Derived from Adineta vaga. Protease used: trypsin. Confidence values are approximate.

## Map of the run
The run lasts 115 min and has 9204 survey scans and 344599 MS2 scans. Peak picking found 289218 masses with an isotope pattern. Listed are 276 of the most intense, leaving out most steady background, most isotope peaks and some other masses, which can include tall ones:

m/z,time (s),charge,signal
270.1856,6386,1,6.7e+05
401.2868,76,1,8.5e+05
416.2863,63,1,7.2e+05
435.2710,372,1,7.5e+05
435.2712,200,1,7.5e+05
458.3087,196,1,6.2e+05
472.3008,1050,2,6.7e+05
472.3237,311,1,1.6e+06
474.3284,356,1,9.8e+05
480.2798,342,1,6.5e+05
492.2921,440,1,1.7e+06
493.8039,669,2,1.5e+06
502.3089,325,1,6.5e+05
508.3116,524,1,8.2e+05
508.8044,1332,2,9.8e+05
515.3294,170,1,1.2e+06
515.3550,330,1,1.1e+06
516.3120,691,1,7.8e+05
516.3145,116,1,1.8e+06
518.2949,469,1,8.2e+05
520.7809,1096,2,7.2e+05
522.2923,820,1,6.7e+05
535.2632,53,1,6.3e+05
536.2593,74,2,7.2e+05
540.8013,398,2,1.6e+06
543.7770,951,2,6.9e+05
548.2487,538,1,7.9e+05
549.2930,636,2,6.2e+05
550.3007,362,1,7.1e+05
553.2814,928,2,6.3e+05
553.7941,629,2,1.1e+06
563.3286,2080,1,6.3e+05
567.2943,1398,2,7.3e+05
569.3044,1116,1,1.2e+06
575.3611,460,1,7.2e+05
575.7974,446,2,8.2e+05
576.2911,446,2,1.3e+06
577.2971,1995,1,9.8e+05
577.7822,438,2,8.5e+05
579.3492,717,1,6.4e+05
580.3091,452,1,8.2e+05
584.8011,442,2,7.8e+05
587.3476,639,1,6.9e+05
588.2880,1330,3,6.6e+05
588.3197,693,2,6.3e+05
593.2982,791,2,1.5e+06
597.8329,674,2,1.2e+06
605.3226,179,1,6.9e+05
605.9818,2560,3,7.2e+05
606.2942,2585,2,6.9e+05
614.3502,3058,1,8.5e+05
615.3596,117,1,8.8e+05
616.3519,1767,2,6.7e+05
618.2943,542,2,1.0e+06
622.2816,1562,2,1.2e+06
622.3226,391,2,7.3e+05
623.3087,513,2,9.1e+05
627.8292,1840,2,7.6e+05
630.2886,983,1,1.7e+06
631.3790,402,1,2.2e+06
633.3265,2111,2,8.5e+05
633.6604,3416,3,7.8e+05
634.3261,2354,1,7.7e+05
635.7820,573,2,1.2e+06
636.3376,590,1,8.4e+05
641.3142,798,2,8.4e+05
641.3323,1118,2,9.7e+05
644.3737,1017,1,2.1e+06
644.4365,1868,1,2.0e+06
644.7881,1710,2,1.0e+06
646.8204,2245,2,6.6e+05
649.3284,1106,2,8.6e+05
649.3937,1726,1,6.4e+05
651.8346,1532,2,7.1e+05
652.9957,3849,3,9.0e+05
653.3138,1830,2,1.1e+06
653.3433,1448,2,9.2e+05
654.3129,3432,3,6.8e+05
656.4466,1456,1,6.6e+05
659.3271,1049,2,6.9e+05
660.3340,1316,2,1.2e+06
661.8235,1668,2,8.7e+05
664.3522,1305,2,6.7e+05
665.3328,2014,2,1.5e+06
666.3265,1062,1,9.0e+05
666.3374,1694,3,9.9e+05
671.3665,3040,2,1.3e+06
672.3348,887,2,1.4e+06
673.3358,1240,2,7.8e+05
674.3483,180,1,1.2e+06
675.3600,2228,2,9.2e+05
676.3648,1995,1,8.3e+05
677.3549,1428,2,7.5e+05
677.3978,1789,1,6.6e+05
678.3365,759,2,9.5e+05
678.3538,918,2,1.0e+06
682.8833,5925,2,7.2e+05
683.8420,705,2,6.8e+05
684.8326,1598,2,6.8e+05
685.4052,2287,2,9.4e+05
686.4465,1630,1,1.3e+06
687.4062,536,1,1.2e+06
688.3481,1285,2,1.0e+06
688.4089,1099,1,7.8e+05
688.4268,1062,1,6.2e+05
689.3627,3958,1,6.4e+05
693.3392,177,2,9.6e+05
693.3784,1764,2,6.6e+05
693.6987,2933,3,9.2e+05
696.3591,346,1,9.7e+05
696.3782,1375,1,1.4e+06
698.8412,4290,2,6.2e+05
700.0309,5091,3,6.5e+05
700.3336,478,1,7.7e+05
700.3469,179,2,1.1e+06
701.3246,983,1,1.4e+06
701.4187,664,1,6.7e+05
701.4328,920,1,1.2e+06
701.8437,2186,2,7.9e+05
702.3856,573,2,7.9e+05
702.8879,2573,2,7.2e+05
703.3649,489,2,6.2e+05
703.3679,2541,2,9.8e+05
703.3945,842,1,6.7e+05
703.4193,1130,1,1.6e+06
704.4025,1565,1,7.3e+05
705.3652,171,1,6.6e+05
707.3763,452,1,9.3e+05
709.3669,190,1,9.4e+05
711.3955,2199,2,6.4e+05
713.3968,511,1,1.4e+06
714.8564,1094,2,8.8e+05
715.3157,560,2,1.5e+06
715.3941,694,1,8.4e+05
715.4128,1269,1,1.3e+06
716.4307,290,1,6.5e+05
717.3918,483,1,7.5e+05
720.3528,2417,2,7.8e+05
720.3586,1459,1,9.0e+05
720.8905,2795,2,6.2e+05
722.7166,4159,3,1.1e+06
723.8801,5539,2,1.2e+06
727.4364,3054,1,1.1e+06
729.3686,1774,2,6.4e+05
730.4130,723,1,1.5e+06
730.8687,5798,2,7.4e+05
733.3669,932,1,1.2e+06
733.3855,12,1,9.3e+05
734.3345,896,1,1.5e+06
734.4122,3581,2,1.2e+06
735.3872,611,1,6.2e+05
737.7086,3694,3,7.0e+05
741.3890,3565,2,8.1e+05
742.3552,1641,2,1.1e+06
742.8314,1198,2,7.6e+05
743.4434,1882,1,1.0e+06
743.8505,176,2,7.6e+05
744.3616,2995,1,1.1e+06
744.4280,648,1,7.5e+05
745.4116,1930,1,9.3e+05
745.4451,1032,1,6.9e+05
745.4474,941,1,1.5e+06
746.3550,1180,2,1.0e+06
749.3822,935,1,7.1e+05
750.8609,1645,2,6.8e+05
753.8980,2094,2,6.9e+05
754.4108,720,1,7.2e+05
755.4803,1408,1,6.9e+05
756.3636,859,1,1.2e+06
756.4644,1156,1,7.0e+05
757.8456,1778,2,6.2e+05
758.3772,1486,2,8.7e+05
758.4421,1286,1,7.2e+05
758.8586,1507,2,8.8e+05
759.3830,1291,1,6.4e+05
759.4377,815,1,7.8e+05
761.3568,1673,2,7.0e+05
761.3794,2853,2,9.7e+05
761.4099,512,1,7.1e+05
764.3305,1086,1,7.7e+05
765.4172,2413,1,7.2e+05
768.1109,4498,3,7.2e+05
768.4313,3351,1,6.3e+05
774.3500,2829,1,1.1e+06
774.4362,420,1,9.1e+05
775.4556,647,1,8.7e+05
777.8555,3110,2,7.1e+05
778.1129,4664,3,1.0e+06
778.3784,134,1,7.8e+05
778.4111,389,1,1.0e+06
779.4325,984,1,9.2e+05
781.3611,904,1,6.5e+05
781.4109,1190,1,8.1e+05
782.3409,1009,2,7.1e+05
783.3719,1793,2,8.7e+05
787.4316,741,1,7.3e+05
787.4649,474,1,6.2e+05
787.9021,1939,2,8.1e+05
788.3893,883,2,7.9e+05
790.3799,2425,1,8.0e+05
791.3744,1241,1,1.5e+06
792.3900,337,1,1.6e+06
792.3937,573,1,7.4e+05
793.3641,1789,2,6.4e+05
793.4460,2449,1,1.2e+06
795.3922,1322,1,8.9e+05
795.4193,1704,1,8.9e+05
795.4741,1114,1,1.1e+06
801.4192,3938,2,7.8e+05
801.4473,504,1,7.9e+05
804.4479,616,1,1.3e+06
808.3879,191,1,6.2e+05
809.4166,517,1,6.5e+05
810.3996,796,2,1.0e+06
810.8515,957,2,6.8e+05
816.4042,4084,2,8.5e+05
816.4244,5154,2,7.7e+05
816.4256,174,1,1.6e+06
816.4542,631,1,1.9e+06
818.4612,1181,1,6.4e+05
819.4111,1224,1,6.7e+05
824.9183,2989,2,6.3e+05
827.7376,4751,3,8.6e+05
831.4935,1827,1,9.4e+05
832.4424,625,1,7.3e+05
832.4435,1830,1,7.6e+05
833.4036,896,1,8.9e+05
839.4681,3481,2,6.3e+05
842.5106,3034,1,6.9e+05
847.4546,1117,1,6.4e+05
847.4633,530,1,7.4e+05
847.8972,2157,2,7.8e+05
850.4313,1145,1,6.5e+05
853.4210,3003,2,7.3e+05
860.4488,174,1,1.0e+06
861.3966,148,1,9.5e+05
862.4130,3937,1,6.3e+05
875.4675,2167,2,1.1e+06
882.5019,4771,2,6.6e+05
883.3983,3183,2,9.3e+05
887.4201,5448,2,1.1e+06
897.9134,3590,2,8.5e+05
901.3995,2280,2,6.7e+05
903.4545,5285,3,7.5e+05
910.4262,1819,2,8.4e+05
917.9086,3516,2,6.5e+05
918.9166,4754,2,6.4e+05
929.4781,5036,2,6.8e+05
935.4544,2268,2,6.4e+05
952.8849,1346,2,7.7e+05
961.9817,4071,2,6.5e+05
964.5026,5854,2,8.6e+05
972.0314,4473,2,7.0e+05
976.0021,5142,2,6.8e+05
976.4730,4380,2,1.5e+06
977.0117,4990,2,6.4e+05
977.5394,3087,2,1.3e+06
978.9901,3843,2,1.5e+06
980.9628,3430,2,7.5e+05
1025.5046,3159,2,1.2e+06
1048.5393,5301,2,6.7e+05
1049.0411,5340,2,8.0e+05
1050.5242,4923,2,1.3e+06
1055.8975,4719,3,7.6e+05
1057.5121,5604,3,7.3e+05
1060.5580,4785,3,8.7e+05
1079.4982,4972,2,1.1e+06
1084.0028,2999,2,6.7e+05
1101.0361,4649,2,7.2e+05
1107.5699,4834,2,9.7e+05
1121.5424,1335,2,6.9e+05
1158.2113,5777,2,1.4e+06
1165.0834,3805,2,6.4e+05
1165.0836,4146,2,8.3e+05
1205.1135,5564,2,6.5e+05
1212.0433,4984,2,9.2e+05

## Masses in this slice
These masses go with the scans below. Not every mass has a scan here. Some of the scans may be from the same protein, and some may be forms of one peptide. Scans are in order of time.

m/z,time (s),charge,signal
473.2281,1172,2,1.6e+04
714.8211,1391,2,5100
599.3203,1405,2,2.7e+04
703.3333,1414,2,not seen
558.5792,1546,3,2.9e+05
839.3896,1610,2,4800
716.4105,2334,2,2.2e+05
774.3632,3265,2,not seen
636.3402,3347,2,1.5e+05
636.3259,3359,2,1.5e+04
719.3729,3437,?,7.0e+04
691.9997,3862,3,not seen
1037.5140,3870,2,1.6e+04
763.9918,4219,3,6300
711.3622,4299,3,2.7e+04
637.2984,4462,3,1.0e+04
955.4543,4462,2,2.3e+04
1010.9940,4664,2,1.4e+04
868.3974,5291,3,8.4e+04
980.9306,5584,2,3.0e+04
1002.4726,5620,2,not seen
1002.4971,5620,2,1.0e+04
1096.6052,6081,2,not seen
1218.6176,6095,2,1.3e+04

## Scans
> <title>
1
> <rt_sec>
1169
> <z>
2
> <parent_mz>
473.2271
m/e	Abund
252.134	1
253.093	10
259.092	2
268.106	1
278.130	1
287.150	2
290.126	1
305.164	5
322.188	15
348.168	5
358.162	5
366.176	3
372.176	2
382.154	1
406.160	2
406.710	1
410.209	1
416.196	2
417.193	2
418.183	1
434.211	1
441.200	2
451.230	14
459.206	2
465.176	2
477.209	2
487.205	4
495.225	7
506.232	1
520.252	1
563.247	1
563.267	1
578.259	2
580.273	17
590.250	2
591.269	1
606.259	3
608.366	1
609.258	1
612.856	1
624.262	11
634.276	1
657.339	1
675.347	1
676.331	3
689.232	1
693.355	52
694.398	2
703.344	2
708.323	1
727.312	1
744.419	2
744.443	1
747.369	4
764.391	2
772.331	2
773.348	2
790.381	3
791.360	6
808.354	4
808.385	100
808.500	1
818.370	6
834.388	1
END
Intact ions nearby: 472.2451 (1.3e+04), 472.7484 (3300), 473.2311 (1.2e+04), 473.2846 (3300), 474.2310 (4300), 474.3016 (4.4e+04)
Possible peptides:
1. HDLEEFR (very strong)
From: Uncharacterized protein (EDS130_LOCUS33757, A0A815I189, Adineta ricciae)
Fragment annotation: y2 = 322.19, y3 = 451.23, y4 = 580.27, y5 = 693.36, y6 = 808.39, b2 = 253.09, b3 = 366.18, b4 = 495.23, b5 = 624.26, y2-NH3 = 305.16, y4-NH3 = 563.25, y5-H2O = 675.35, y5-NH3 = 676.33, y6-H2O = 790.38, y6-NH3 = 791.36, b3-H2O = 348.17, b4-H2O = 477.21, b5-H2O = 606.26, EE internal = 259.09, DLE internal = 358.16, LEE internal = 372.18, EEF internal = 406.16, DLEE internal = 487.21

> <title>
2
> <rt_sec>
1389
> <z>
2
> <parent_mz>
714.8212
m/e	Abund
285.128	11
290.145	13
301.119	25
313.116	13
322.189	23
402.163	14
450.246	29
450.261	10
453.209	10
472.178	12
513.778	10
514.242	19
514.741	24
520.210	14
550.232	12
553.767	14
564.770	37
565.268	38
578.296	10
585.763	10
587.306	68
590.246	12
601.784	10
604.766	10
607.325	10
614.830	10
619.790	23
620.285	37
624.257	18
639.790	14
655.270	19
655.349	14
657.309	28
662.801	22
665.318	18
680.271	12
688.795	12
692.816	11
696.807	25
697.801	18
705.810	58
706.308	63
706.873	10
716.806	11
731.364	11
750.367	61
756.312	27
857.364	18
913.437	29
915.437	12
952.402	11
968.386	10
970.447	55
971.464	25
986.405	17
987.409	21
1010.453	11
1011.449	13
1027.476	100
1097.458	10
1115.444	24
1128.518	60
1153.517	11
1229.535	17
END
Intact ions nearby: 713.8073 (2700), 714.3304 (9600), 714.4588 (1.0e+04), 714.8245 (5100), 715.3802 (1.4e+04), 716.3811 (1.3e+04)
Possible peptides:
1. DGQTGGYYHQFR (very strong)
From: HSac2 domain-containing protein (XAT740_LOCUS17825, A0A814NA91, Adineta ricciae)
Fragment annotation: y2 = 322.19, y3 = 450.25, y4 = 587.31, y5 = 750.37, y6 = 913.44, y7 = 970.45, y8 = 1027.48, y8^2 = 514.24, y9 = 1128.52, y9^2 = 564.77, y11^2 = 657.31, b3 = 301.12, b4 = 402.16, y8-NH3 = 1010.45, y10-H2O^2 = 619.79, y10-NH3^2 = 620.29, p-H2O^2 = 705.81, p-NH3^2 = 706.31, y8^2 13C = 514.74, y9^2 13C = 565.27, y8-NH3 13C = 1011.45

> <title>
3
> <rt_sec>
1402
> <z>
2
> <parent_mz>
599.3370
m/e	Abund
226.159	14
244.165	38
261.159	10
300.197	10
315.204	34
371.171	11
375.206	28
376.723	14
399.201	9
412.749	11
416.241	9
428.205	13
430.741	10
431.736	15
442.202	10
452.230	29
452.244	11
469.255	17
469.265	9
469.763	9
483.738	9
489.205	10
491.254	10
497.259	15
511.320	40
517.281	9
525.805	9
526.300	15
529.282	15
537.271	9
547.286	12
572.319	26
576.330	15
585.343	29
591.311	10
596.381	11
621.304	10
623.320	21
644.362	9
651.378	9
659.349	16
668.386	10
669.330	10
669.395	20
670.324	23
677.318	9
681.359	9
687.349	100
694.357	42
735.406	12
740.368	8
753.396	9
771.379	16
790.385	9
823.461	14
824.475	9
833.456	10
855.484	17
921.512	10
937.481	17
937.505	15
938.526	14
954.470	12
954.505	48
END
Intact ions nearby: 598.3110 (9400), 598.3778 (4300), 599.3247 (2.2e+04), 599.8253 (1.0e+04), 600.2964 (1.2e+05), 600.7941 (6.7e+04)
Possible peptides: unknown

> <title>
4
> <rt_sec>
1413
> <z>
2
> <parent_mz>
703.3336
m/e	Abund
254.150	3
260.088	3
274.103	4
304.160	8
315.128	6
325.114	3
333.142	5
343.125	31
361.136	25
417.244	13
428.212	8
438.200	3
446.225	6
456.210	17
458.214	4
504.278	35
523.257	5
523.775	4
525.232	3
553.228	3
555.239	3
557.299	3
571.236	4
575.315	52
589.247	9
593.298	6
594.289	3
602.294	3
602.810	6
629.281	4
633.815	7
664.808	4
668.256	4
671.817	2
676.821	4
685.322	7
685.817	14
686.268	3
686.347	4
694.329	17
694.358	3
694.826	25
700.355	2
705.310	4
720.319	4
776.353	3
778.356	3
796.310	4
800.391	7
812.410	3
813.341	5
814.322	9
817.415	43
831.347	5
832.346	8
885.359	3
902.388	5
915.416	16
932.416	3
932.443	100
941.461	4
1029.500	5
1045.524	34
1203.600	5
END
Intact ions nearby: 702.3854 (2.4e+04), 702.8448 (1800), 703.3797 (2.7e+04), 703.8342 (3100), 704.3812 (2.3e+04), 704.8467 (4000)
Possible peptides:
1. SDGTIDNQASIER (very strong)
From: Delta-aminolevulinic acid dehydratase (EDS130_LOCUS15783, A0A814I331, Adineta ricciae)
Fragment annotation: y2 = 304.16, y3 = 417.24, y4 = 504.28, y5 = 575.32, y7 = 817.42, y8 = 932.44, y9 = 1045.52, y11 = 1203.60, y11^2 = 602.29, b3 = 260.09, b4 = 361.14, b6 = 589.25, b8 = 831.35, b9 = 902.39, y5-H2O = 557.30, y6-NH3 = 686.35, y7-NH3 = 800.39, y8-NH3 = 915.42, y8-NH3^2 = 458.21, y11-H2O^2 = 593.30, b4-H2O = 343.13, b5-H2O = 456.21, b6-H2O = 571.24, b7-NH3 = 686.27, b8-H2O = 813.34, b8-NH3 = 814.32, b9-NH3 = 885.36, a4 = 333.14, p-H2O^2 = 694.33, p-NH3^2 = 694.83, DGT internal = 274.10

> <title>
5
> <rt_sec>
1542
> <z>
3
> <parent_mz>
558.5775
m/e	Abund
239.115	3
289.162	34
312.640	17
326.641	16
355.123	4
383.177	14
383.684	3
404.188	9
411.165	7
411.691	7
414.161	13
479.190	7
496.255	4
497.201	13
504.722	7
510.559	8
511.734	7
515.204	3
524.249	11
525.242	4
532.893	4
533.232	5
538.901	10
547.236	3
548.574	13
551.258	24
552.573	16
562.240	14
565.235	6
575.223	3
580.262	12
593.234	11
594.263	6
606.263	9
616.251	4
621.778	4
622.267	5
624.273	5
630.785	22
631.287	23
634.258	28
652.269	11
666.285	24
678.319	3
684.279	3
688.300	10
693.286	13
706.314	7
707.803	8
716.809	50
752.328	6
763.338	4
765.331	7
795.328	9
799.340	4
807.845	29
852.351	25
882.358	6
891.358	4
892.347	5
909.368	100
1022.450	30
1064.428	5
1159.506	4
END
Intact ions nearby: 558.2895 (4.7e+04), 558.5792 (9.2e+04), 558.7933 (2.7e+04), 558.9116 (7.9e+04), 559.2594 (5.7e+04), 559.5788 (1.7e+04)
Possible peptides:
1. C[Carbamidomethyl]IGFSSLC[Carbamidomethyl]ATDEGTR (very weak)
From: Uncharacterized protein (XAT740_LOCUS20962, A0A814SQI8, Adineta ricciae), if the peptide is right
Fragment annotation: y8 = 909.37, y9 = 1022.45, y9^2 = 511.73, b5 = 565.24, b6 = 652.27, y8-H2O = 891.36, y8-NH3 = 892.35, b5-H2O = 547.24, b6-H2O = 634.26, a6 = 624.27, p-H2O^3 = 552.57

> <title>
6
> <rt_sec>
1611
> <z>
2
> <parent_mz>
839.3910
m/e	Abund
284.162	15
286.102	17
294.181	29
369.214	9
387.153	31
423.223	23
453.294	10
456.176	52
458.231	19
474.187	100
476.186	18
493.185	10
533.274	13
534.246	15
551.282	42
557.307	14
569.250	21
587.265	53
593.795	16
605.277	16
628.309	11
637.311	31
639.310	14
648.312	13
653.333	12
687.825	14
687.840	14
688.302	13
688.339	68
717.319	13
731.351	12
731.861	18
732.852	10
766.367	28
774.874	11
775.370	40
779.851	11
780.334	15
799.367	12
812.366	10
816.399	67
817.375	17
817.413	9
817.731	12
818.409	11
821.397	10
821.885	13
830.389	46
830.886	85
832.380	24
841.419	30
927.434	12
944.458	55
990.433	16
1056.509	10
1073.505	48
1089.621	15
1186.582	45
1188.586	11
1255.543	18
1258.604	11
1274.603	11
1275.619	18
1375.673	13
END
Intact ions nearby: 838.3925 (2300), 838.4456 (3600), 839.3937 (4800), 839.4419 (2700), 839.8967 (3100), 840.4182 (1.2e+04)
Possible peptides:
1. [Acetyl]-SSSTSIEQQHQEFK (very strong)
From: Nucleoporin NUP35 (IZO911_LOCUS37547, A0A814HJA7, Adineta steineri)
Fragment annotation: y2 = 294.18, y3 = 423.22, y4 = 551.28, y5 = 688.34, y6 = 816.40, y7 = 944.46, y8 = 1073.51, y9 = 1186.58, y9^2 = 593.80, y10^2 = 637.31, y11^2 = 687.84, y12^2 = 731.35, y13^2 = 774.87, b6 = 605.28, b9 = 990.43, b11 = 1255.54, y4-H2O = 533.27, y6-NH3 = 799.37, y7-NH3 = 927.43, y10-H2O^2 = 628.31, b3-H2O = 286.10, b4-H2O = 387.15, b5-H2O = 474.19, b6-H2O = 587.27, p-H2O^2 = 830.39, p-H2O^2 13C = 830.89

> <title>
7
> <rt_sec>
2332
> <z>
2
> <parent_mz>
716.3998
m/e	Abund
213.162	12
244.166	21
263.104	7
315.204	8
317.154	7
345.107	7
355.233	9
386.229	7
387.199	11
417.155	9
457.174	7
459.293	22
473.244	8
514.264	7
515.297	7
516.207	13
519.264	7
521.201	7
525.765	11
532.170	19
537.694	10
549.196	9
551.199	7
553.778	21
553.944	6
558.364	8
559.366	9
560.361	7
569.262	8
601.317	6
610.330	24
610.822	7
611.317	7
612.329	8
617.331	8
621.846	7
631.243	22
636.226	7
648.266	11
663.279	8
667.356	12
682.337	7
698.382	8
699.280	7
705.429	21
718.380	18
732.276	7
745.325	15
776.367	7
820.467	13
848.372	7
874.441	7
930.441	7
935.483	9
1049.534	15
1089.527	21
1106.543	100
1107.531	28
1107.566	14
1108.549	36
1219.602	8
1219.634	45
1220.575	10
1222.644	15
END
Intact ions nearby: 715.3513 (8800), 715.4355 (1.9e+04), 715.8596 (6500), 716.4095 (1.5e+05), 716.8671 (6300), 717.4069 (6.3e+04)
Possible peptides: no confident match

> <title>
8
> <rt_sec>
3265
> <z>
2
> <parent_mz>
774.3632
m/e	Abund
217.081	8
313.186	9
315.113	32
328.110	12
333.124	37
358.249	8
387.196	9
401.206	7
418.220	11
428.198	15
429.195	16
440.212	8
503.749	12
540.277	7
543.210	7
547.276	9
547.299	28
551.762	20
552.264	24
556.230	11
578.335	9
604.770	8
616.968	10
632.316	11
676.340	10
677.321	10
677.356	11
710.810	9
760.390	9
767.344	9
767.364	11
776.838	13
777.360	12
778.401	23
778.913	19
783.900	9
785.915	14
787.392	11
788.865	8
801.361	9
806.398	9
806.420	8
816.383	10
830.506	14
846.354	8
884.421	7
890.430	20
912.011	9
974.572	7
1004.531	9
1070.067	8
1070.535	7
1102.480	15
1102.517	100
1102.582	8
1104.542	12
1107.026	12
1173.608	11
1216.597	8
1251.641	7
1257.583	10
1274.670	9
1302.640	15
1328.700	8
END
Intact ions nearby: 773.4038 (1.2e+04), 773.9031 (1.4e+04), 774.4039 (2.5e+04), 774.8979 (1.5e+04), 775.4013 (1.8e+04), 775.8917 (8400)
Possible peptides:
1. MNSLPDDVEPFQR (strong)
From: HSac2 domain-containing protein (XAT740_LOCUS17825, A0A814NA91, Adineta ricciae)
Fragment annotation: y4 = 547.30, y5 = 676.34, y7 = 890.43, y9 = 1102.52, y9^2 = 551.76, y11 = 1302.64, b3 = 333.12, b3-H2O = 315.11, b4-H2O = 428.20, y9^2 13C = 552.26

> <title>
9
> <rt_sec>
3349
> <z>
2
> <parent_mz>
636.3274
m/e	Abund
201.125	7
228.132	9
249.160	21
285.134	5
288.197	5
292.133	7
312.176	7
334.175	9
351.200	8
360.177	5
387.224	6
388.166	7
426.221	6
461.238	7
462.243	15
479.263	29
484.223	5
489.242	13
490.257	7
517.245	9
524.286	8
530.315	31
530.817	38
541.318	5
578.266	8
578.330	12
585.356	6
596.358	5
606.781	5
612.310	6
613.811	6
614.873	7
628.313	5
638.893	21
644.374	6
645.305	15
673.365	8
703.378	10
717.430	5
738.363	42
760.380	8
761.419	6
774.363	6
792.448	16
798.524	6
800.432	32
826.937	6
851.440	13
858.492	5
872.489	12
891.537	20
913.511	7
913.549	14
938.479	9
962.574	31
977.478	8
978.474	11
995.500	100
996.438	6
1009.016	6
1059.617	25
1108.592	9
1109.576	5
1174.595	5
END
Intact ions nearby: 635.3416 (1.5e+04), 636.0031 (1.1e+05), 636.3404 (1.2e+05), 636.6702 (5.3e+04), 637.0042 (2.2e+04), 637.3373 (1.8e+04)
Possible peptides:
1. YLGSIC[Carbamidomethyl]VQFGK (very strong)
From: Uncharacterized protein (EDS130_LOCUS33757, A0A815I189, Adineta ricciae)
Fragment annotation: y3 = 351.20, y4 = 479.26, y5 = 578.33, y6 = 738.36, y7 = 851.44, y7^2 = 426.22, y8 = 938.48, y9 = 995.50, y10 = 1108.59, b3 = 334.18, y4-NH3 = 462.24, y9-H2O = 977.48, y9-NH3 = 978.47, y9-H2O^2 = 489.24, a2 = 249.16, C[Carbamidomethyl]VQ internal = 388.17

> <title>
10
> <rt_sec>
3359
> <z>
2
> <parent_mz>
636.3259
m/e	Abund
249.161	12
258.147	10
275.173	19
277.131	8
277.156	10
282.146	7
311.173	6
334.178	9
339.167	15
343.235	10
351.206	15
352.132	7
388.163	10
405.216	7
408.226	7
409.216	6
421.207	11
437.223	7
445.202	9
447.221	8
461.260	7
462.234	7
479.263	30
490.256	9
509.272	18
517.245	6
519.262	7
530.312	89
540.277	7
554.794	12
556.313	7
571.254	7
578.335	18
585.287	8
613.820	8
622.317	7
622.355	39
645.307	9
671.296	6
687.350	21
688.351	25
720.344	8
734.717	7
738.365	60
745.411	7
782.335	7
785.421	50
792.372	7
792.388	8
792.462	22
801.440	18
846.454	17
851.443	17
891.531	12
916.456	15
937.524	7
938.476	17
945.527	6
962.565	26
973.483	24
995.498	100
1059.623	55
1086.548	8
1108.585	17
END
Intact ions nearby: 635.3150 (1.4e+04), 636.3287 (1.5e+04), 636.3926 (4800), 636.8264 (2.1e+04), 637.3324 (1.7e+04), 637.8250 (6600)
The same precursor as scan 9 and at about the same time. The peaks in common include scan 9's y3, y4, y5, y6, y7, y8, y9 and y10.
Possible peptides:
1. YLGSIC[Carbamidomethyl]VQFGK (very strong)
From: Uncharacterized protein (EDS130_LOCUS33757, A0A815I189, Adineta ricciae)
Fragment annotation: y3 = 351.21, y4 = 479.26, y5 = 578.34, y6 = 738.37, y7 = 851.44, y8 = 938.48, y9 = 995.50, y10 = 1108.59, y10^2 = 554.79, b2 = 277.16, b3 = 334.18, b4 = 421.21, y4-NH3 = 462.23, a2 = 249.16, LGS internal = 258.15, C[Carbamidomethyl]VQ internal = 388.16

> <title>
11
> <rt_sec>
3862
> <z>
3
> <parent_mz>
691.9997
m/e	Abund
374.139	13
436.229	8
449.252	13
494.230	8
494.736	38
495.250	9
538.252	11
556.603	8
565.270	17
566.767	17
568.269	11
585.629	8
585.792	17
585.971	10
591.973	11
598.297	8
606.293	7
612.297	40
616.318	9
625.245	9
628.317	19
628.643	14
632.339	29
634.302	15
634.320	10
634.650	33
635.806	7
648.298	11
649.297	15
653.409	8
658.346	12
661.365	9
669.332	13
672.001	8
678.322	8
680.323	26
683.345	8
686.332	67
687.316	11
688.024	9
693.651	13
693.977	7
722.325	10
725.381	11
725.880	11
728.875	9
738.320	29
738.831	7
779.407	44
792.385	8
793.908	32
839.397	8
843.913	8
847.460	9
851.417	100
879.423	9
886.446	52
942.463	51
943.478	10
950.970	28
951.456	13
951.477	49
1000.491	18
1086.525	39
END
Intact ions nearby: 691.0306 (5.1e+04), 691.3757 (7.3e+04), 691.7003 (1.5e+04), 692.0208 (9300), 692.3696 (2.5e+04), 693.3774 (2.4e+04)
Possible peptides:
1. [Acetyl]-MEANHLLHSGYFNETLR (very strong)
From: Delta-aminolevulinic acid dehydratase (EDS130_LOCUS15783, A0A814I331, Adineta ricciae)
Fragment annotation: y5 = 632.34, y6 = 779.41, y7 = 942.46, y9 = 1086.53, y10^2 = 612.30, y12^2 = 725.38, y13^2 = 793.91, y15^2 = 886.45, y16^2 = 950.97, y16^3 = 634.32, b3 = 374.14, b5 = 625.25, b6 = 738.32, b7 = 851.42, b8^2 = 494.74, b9^2 = 538.25, b10^2 = 566.77, b11^2 = 648.30, p-NH3^3 = 686.33, ANHL internal = 436.23, y12^2 13C = 725.88, y16^2 13C = 951.48

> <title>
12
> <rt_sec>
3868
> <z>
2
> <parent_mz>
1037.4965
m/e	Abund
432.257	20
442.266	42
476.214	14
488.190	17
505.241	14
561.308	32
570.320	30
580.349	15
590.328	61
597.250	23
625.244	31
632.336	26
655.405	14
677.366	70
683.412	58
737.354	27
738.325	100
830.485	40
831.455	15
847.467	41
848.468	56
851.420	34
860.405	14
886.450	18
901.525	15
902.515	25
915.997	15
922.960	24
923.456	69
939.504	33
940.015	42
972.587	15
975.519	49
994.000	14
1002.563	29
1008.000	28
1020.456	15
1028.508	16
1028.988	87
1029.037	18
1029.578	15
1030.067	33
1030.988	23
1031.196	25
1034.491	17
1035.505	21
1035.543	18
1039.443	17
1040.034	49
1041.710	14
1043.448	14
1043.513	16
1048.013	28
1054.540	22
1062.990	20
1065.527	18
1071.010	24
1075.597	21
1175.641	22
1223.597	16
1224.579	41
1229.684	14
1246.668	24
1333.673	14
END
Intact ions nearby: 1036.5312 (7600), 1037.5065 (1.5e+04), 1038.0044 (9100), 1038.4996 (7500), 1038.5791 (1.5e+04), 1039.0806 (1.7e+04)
Same neutral mass as scan 11, in a different charge state and at about the same time. The peaks in common include scan 11's b5, b6, b7, y5 and y15^2.
Possible peptides:
1. [Acetyl]-MEANHLLHSGYFNETLR (strong)
From: Delta-aminolevulinic acid dehydratase (EDS130_LOCUS15783, A0A814I331, Adineta ricciae)
Fragment annotation: y5 = 632.34, y10 = 1223.60, y15^2 = 886.45, b4 = 488.19, b5 = 625.24, b6 = 738.33, b7 = 851.42, a5 = 597.25, p-H2O^2 = 1028.51, p-NH3^2 = 1028.99

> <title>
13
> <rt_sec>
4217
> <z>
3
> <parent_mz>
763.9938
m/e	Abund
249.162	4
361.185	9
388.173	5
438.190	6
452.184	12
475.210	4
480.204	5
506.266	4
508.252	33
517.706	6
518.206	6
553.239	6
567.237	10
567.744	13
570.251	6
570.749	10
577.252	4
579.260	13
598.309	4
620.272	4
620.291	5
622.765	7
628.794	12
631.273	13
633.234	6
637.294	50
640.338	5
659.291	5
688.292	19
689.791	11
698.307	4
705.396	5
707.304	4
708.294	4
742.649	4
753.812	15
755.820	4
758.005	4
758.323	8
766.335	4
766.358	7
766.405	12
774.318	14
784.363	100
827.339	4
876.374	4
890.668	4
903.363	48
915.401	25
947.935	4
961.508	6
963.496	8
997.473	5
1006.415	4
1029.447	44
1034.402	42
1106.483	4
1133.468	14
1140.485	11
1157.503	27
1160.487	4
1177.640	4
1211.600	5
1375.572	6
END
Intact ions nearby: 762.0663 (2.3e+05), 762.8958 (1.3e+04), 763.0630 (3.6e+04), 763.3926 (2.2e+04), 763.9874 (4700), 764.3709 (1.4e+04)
Possible peptides:
1. LRDC[Carbamidomethyl]NDEMVQNMFEFADR (very strong)
From: a variant or close relative of Uncharacterized protein (EDS130_LOCUS33757, A0A815I189, Adineta ricciae)
Fragment annotation: y3 = 361.19, y4 = 508.25, y5 = 637.29, y6 = 784.36, y7 = 915.40, y8 = 1029.45, y9 = 1157.50, y9^2 = 579.26, y10^2 = 628.79, b5 = 659.29, b6 = 774.32, b7 = 903.36, b7^2 = 452.18, b8 = 1034.40, b8^2 = 517.71, b9 = 1133.47, b9^2 = 567.24, b10^2 = 631.27, b11 = 1375.57, b11^2 = 688.29, b12^2 = 753.81, b13^2 = 827.34, y5-NH3 = 620.27, y6-H2O = 766.36, y9-NH3 = 1140.49, y9-H2O^2 = 570.25, y9-NH3^2 = 570.75, a8 = 1006.42, p-NH3^3 = 758.32, b8^2 13C = 518.21, b9^2 13C = 567.74

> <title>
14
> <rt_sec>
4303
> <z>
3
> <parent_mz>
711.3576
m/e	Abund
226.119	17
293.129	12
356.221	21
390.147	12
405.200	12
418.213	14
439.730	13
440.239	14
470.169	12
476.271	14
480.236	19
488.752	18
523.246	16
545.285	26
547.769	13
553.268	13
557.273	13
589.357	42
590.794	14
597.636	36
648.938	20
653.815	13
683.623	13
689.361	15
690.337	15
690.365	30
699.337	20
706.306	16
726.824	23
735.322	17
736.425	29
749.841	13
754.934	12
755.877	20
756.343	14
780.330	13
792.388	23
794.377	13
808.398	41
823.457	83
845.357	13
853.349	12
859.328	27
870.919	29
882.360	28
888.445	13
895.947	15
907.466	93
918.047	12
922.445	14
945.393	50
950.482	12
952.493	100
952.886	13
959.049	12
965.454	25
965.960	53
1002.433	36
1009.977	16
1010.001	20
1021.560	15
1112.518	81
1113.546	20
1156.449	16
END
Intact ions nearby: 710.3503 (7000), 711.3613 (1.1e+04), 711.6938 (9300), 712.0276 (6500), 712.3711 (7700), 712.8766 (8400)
Possible peptides:
1. ITQNHVDVIC[Carbamidomethyl]ESFLESLK (very strong)
From: Globin family profile domain-containing protein (EDS130_LOCUS24138, A0A814UTS7, Adineta ricciae)
Fragment annotation: y4 = 476.27, y5 = 589.36, y6 = 736.43, y7 = 823.46, y8 = 952.49, y17^2 = 1010.00, b7 = 808.40, b8 = 907.47, b10^2 = 590.79, y9-H2O^2 = 547.77

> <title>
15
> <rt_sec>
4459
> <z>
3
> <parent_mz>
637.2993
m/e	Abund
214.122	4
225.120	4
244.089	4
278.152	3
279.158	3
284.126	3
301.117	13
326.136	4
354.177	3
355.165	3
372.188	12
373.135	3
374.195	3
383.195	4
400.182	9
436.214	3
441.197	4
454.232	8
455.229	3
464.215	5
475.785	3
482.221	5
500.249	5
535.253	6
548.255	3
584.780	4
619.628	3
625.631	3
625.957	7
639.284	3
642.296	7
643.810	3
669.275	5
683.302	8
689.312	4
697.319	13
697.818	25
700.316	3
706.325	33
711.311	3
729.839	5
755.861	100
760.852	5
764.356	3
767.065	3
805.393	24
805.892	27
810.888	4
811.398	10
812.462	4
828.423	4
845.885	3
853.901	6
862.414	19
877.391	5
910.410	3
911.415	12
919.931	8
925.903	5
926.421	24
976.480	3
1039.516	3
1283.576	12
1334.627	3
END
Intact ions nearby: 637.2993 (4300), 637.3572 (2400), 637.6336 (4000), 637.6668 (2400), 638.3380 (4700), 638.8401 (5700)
Possible peptides:
1. ADNVVQDEIDKFEEMK (very strong)
From: Uncharacterized protein (EDS130_LOCUS33757, A0A815I189, Adineta ricciae)
Fragment annotation: y2 = 278.15, y5 = 683.30, y6 = 811.40, y7 = 926.42, y8 = 1039.52, y9^2 = 584.78, y10 = 1283.58, y10^2 = 642.30, y11^2 = 706.33, y12^2 = 755.86, y13^2 = 805.39, y14^2 = 862.41, y15^2 = 919.93, b3 = 301.12, b4 = 400.18, y11-H2O^2 = 697.32, y11-NH3^2 = 697.82, y14-NH3^2 = 853.90, y15-NH3^2 = 911.42, b5-NH3 = 482.22, a4 = 372.19, QDE internal = 373.14, y13^2 13C = 805.89

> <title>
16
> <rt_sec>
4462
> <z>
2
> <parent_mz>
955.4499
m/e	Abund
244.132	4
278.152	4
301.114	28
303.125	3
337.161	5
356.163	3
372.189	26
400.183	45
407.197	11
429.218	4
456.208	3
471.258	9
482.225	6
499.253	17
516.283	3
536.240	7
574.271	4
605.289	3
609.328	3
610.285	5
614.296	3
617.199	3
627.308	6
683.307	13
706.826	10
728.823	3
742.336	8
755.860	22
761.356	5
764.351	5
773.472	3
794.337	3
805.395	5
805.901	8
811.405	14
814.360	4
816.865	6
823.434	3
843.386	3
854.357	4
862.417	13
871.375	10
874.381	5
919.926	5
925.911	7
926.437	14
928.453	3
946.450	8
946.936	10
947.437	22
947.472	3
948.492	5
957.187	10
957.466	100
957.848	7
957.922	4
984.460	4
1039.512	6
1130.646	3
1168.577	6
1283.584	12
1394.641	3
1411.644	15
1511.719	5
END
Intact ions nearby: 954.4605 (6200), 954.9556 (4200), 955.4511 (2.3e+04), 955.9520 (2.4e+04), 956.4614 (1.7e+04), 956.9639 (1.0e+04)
The same neutral mass as scan 15, at another charge and at about the same time. The peaks in common include that scan's y6, y7, y8, y10, y12^2, y13^2, y14^2 and y15^2.
Possible peptides:
1. ADNVVQDEIDKFEEMK (very strong)
From: Uncharacterized protein (EDS130_LOCUS33757, A0A815I189, Adineta ricciae)
Fragment annotation: y2 = 278.15, y3 = 407.20, y4 = 536.24, y5 = 683.31, y6 = 811.41, y7 = 926.44, y8 = 1039.51, y10 = 1283.58, y11 = 1411.64, y12^2 = 755.86, y13^2 = 805.40, y14^2 = 862.42, y15^2 = 919.93, b3 = 301.11, b4 = 400.18, b5 = 499.25, b6 = 627.31, b7 = 742.34, b8 = 871.38, b9 = 984.46, b11^2 = 614.30, b14^2 = 816.87, b5-NH3 = 482.23, b6-NH3 = 610.29, b8-NH3 = 854.36, b11-H2O^2 = 605.29, a4 = 372.19, a5 = 471.26, a8 = 843.39, p-H2O^2 = 946.45, p-NH3^2 = 946.94, y13^2 13C = 805.90, p-NH3^2 13C = 947.44

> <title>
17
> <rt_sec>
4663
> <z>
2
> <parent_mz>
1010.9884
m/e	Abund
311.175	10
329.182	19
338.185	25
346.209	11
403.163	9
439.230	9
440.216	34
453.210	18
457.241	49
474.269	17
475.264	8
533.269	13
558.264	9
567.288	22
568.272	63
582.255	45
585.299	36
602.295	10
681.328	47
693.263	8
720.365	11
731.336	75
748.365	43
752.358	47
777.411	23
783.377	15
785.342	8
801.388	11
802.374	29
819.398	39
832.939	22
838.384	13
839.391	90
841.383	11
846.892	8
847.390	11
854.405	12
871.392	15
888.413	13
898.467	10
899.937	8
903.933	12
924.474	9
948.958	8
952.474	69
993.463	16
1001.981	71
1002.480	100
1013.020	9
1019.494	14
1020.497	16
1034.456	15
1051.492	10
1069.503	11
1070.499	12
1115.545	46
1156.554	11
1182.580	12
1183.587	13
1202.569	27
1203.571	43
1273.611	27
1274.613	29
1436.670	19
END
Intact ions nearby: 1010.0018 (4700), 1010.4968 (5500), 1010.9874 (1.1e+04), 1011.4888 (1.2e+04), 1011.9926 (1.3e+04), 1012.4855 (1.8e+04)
Possible peptides:
1. QSLQQYASYLSAVEDYR (very strong)
From: a variant or close relative of Uncharacterized protein (EDS130_LOCUS33757, A0A815I189, Adineta ricciae)
Fragment annotation: y2 = 338.19, y3 = 453.21, y4 = 582.26, y5 = 681.33, y6 = 752.36, y7 = 839.39, y8 = 952.47, y9 = 1115.55, y10 = 1202.57, y11 = 1273.61, y12 = 1436.67, y14^2 = 846.89, b3 = 329.18, b4 = 457.24, b5 = 585.30, b6 = 748.37, b7 = 819.40, b9 = 1069.50, b10 = 1182.58, y14-NH3^2 = 838.38, b3-H2O = 311.18, b4-H2O = 439.23, b4-NH3 = 440.22, b5-H2O = 567.29, b5-NH3 = 568.27, b6-NH3 = 731.34, b7-H2O = 801.39, b7-NH3 = 802.37, b8-H2O = 888.41, b9-H2O = 1051.49, a6 = 720.37, p-H2O^2 = 1001.98, p-NH3^2 = 1002.48, LQQY internal = 533.27, y14^2 13C = 847.39, b9 13C = 1070.50, b10 13C = 1183.59, y11 13C = 1274.61

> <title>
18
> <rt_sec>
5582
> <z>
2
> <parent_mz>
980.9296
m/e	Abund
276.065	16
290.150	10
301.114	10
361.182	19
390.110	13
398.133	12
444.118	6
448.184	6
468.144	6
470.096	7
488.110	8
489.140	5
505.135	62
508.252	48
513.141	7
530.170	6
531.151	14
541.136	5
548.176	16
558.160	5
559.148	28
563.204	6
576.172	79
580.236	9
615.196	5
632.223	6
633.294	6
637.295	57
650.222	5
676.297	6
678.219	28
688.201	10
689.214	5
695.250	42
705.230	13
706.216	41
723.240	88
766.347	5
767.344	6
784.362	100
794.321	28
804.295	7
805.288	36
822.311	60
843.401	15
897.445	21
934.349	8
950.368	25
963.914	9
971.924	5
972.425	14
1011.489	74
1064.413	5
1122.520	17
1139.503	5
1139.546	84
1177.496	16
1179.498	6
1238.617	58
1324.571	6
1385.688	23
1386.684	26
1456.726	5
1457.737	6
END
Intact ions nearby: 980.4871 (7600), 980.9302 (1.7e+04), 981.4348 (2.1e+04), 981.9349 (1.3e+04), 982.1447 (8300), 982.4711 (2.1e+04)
Possible peptides:
1. DC[Carbamidomethyl]NDAFVQNIFEFADR (very strong)
From: Uncharacterized protein (EDS130_LOCUS33757, A0A815I189, Adineta ricciae)
Fragment annotation: y2 = 290.15, y3 = 361.18, y4 = 508.25, y5 = 637.30, y6 = 784.36, y7 = 897.45, y8 = 1011.49, y9 = 1139.55, y10 = 1238.62, y11 = 1385.69, y12 = 1456.73, y14^2 = 843.40, b2 = 276.07, b3 = 390.11, b4 = 505.14, b5 = 576.17, b6 = 723.24, b7 = 822.31, b8 = 950.37, b9 = 1064.41, b10 = 1177.50, b11 = 1324.57, y6-H2O = 766.35, y6-NH3 = 767.34, y9-NH3 = 1122.52, b4-NH3 = 488.11, b5-H2O = 558.16, b5-NH3 = 559.15, b6-H2O = 705.23, b6-NH3 = 706.22, b7-H2O = 804.30, b7-NH3 = 805.29, a5 = 548.18, a6 = 695.25, p-H2O^2 = 971.92, p-NH3^2 = 972.43, NDA internal = 301.11, NDAF internal = 448.18, y11 13C = 1386.68, y12 13C = 1457.74

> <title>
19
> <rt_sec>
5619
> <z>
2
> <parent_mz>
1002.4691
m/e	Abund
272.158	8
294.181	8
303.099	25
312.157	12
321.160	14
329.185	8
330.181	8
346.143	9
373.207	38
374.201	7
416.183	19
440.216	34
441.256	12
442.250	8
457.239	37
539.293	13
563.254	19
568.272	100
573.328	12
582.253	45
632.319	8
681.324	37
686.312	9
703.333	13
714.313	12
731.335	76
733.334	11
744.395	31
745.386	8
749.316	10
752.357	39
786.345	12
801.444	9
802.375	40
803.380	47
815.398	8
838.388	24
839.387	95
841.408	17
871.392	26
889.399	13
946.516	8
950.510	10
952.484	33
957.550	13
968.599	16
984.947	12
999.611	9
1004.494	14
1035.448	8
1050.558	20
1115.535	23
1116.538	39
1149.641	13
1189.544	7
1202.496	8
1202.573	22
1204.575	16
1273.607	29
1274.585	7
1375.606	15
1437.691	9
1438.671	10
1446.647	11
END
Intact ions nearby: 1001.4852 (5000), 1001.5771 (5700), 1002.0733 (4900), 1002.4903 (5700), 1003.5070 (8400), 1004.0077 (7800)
Compared with scan 17, the neutral mass is about 17.04 Da lighter. Recurring here: that scan's y4, y5, y6, y7, y8, y9, y10 and y11. Moved by the same mass: scan 17's b5 to 568.27, b6 to 731.34, b7 to 802.38.
Possible peptides:
1. [Gln->pyro-Glu]-QSLQQYASYLSAVEDYR (very strong)
From: a variant or close relative of Uncharacterized protein (EDS130_LOCUS33757, A0A815I189, Adineta ricciae)
Fragment annotation: y4 = 582.25, y5 = 681.32, y6 = 752.36, y7 = 839.39, y8 = 952.48, y9 = 1115.54, y10 = 1202.57, y11 = 1273.61, b3 = 312.16, b4 = 440.22, b5 = 568.27, b6 = 731.34, b7 = 802.38, b8 = 889.40, y2-NH3 = 321.16, y14-NH3^2 = 838.39, b6-NH3 = 714.31, b8-H2O = 871.39, b9-NH3 = 1035.45, SLQ internal = 329.19, SLQQ internal = 457.24

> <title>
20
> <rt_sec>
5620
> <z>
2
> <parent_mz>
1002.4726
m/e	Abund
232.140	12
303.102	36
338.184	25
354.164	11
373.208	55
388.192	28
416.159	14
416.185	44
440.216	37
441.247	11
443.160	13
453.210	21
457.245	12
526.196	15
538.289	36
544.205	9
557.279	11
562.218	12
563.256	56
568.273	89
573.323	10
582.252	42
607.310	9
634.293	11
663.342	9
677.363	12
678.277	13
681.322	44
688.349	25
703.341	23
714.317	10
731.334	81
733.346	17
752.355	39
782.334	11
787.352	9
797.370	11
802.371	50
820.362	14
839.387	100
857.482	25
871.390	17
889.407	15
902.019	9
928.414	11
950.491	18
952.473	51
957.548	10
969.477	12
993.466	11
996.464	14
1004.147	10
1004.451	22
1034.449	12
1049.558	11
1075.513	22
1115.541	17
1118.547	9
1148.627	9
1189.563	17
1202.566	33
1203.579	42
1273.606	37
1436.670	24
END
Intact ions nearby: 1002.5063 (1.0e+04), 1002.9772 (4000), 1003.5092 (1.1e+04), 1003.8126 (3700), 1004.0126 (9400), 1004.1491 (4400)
Same precursor as scan 19 and at about the same time. The peaks in common include that scan's y4, y5, y6, y7, y8, y9, y10 and y11.
Possible peptides:
1. [Gln->pyro-Glu]-QSLQQYASYLSAVEDYR (very strong)
From: a variant or close relative of Uncharacterized protein (EDS130_LOCUS33757, A0A815I189, Adineta ricciae)
Fragment annotation: y2 = 338.18, y3 = 453.21, y4 = 582.25, y5 = 681.32, y6 = 752.36, y7 = 839.39, y8 = 952.47, y9 = 1115.54, y10 = 1202.57, y11 = 1273.61, y12 = 1436.67, b4 = 440.22, b5 = 568.27, b6 = 731.33, b7 = 802.37, b8 = 889.41, b6-NH3 = 714.32, b8-H2O = 871.39, b9-H2O = 1034.45, a6 = 703.34, p-H2O^2 = 993.47, y10 13C = 1203.58
Likely interfering peptide: IPEYLQIVVTTANSLSTR/2 at m/z 1003.05, with b7 = 857.48, y9 = 950.49, y10 = 1049.56, y11 = 1148.63

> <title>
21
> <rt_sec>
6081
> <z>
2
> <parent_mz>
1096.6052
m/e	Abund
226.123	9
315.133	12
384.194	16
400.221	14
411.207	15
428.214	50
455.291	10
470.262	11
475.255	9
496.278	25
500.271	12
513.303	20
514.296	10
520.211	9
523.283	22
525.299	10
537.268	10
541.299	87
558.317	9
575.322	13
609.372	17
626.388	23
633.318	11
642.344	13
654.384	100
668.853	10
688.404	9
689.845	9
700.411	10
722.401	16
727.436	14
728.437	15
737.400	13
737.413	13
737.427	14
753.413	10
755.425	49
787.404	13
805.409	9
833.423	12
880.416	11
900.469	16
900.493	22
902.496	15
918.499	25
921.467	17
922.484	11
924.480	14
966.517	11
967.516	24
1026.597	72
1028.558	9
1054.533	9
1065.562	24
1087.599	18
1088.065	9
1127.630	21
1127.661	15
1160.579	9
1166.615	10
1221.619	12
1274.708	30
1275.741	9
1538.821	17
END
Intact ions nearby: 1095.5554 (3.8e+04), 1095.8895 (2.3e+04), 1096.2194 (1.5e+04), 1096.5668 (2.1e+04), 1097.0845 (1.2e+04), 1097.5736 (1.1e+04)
Possible peptides: unassigned

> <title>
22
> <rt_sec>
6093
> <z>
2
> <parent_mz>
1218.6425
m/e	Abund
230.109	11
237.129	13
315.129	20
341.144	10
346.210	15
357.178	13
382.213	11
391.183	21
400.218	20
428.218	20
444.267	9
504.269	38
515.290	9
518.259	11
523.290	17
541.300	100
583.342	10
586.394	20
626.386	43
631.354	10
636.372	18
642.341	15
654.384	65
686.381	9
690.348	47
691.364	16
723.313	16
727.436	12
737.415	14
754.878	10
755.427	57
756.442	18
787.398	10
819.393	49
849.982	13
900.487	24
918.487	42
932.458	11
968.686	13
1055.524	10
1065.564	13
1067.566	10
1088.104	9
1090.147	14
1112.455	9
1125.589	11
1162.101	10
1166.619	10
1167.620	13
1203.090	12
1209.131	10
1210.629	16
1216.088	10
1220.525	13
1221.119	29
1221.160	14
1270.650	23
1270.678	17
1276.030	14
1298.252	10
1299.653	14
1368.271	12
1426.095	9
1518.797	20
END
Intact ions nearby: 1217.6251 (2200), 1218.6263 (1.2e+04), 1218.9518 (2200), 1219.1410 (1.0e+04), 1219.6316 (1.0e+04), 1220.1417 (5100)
Possible peptides:
1. AGADILITYFTPQLLDWLKEE (very strong)
From: Delta-aminolevulinic acid dehydratase (EDS130_LOCUS15783, A0A814I331, Adineta ricciae)
Fragment annotation: y6 = 819.39, y7 = 932.46, y10 = 1270.68, y12 = 1518.80, b4 = 315.13, b5 = 428.22, b6 = 541.30, b7 = 654.38, b8 = 755.43, b9 = 918.49, b10 = 1065.56, b11 = 1166.62, b6-H2O = 523.29, b7-H2O = 636.37, b8-H2O = 737.42, b9-H2O = 900.49, a5 = 400.22, a7 = 626.39, a8 = 727.44, GADI internal = 357.18, b11 13C = 1167.62

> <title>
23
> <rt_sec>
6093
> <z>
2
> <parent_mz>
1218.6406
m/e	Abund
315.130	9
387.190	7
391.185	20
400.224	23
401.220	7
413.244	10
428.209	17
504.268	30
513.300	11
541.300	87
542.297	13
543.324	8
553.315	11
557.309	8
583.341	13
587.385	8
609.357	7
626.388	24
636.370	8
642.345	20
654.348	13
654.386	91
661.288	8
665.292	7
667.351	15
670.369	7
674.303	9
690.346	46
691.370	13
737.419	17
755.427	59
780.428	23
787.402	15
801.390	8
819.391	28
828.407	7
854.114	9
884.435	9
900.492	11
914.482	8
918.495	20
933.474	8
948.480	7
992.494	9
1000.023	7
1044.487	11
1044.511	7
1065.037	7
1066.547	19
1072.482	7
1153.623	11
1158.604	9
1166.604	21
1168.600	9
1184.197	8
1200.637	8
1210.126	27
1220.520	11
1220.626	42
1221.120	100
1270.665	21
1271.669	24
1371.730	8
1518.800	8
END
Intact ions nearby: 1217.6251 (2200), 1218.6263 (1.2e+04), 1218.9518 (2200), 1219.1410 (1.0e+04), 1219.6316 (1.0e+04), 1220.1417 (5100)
The same precursor as scan 22 and at about the same time. Shared peaks include scan 22's b6, b7, b8, b9, b11, y6, y10 and y12.
Possible peptides:
1. AGADILITYFTPQLLDWLKEE (strong)
From: Delta-aminolevulinic acid dehydratase (EDS130_LOCUS15783, A0A814I331, Adineta ricciae)
Fragment annotation: y6 = 819.39, y10 = 1270.67, y11 = 1371.73, y12 = 1518.80, y15^2 = 948.48, b4 = 315.13, b5 = 428.21, b6 = 541.30, b7 = 654.39, b8 = 755.43, b9 = 918.50, b11 = 1166.60, y3-H2O = 387.19, y6-H2O = 801.39, b7-H2O = 636.37, b8-H2O = 737.42, b9-H2O = 900.49, a7 = 626.39, p-NH3^2 = 1210.13, WLKE internal = 557.31, y10 13C = 1271.67

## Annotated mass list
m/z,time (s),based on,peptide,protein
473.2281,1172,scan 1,HDLEEFR,Uncharacterized protein (A0A815I189)
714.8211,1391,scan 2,DGQTGGYYHQFR,HSac2 domain-containing protein (A0A814NA91)
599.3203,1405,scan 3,unknown,-
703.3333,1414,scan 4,SDGTIDNQASIER,Delta-aminolevulinic acid dehydratase (A0A814I331)
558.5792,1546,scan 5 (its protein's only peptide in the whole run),C[Carbamidomethyl]IGFSSLC[Carbamidomethyl]ATDEGTR (only a guess),"Uncharacterized protein (A0A814SQI8), if the peptide is right (rests on one peptide)"
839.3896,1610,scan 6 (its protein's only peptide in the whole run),[Acetyl]-SSSTSIEQQHQEFK,Nucleoporin NUP35 (A0A814HJA7) (rests on one peptide)
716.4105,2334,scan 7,unknown,-
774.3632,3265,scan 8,MNSLPDDVEPFQR,HSac2 domain-containing protein (A0A814NA91)
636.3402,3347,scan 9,YLGSIC[Carbamidomethyl]VQFGK,Uncharacterized protein (A0A815I189)
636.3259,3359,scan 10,YLGSIC[Carbamidomethyl]VQFGK,Uncharacterized protein (A0A815I189)
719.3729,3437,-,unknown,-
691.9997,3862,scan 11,[Acetyl]-MEANHLLHSGYFNETLR,Delta-aminolevulinic acid dehydratase (A0A814I331)
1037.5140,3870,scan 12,[Acetyl]-MEANHLLHSGYFNETLR,Delta-aminolevulinic acid dehydratase (A0A814I331)
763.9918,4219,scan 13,LRDC[Carbamidomethyl]NDEMVQNMFEFADR,a variant or close relative of Uncharacterized protein (A0A815I189)
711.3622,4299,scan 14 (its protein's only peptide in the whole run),ITQNHVDVIC[Carbamidomethyl]ESFLESLK,Globin family profile domain-containing protein (A0A814UTS7) (rests on one peptide)
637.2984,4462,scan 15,ADNVVQDEIDKFEEMK,Uncharacterized protein (A0A815I189)
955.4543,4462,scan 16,ADNVVQDEIDKFEEMK,Uncharacterized protein (A0A815I189)
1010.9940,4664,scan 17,QSLQQYASYLSAVEDYR,a variant or close relative of Uncharacterized protein (A0A815I189)
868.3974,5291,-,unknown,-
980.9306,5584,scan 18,DC[Carbamidomethyl]NDAFVQNIFEFADR,Uncharacterized protein (A0A815I189)
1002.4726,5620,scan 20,[Gln->pyro-Glu]-QSLQQYASYLSAVEDYR,a variant or close relative of Uncharacterized protein (A0A815I189)
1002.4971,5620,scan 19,[Gln->pyro-Glu]-QSLQQYASYLSAVEDYR,a variant or close relative of Uncharacterized protein (A0A815I189)
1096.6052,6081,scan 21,unknown,-
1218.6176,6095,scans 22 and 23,AGADILITYFTPQLLDWLKEE,Delta-aminolevulinic acid dehydratase (A0A814I331)

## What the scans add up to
- Scans 1, 9, 10, 13, 15, 16, 17, 18, 19 and 20: 6 peptides of Uncharacterized protein (EDS130_LOCUS33757, A0A815I189, Adineta ricciae) or of its close relatives.
- Scans 2 and 8: 2 peptides of HSac2 domain-containing protein (XAT740_LOCUS17825, A0A814NA91, Adineta ricciae). These scans cover residues 193-204 and 262-274 of its 415 residues.
- Scans 4, 11, 12, 22 and 23: 3 peptides of Delta-aminolevulinic acid dehydratase (EDS130_LOCUS15783, A0A814I331, Adineta ricciae). These scans cover residues 1-17, 139-151 and 312-332 of its 335 residues.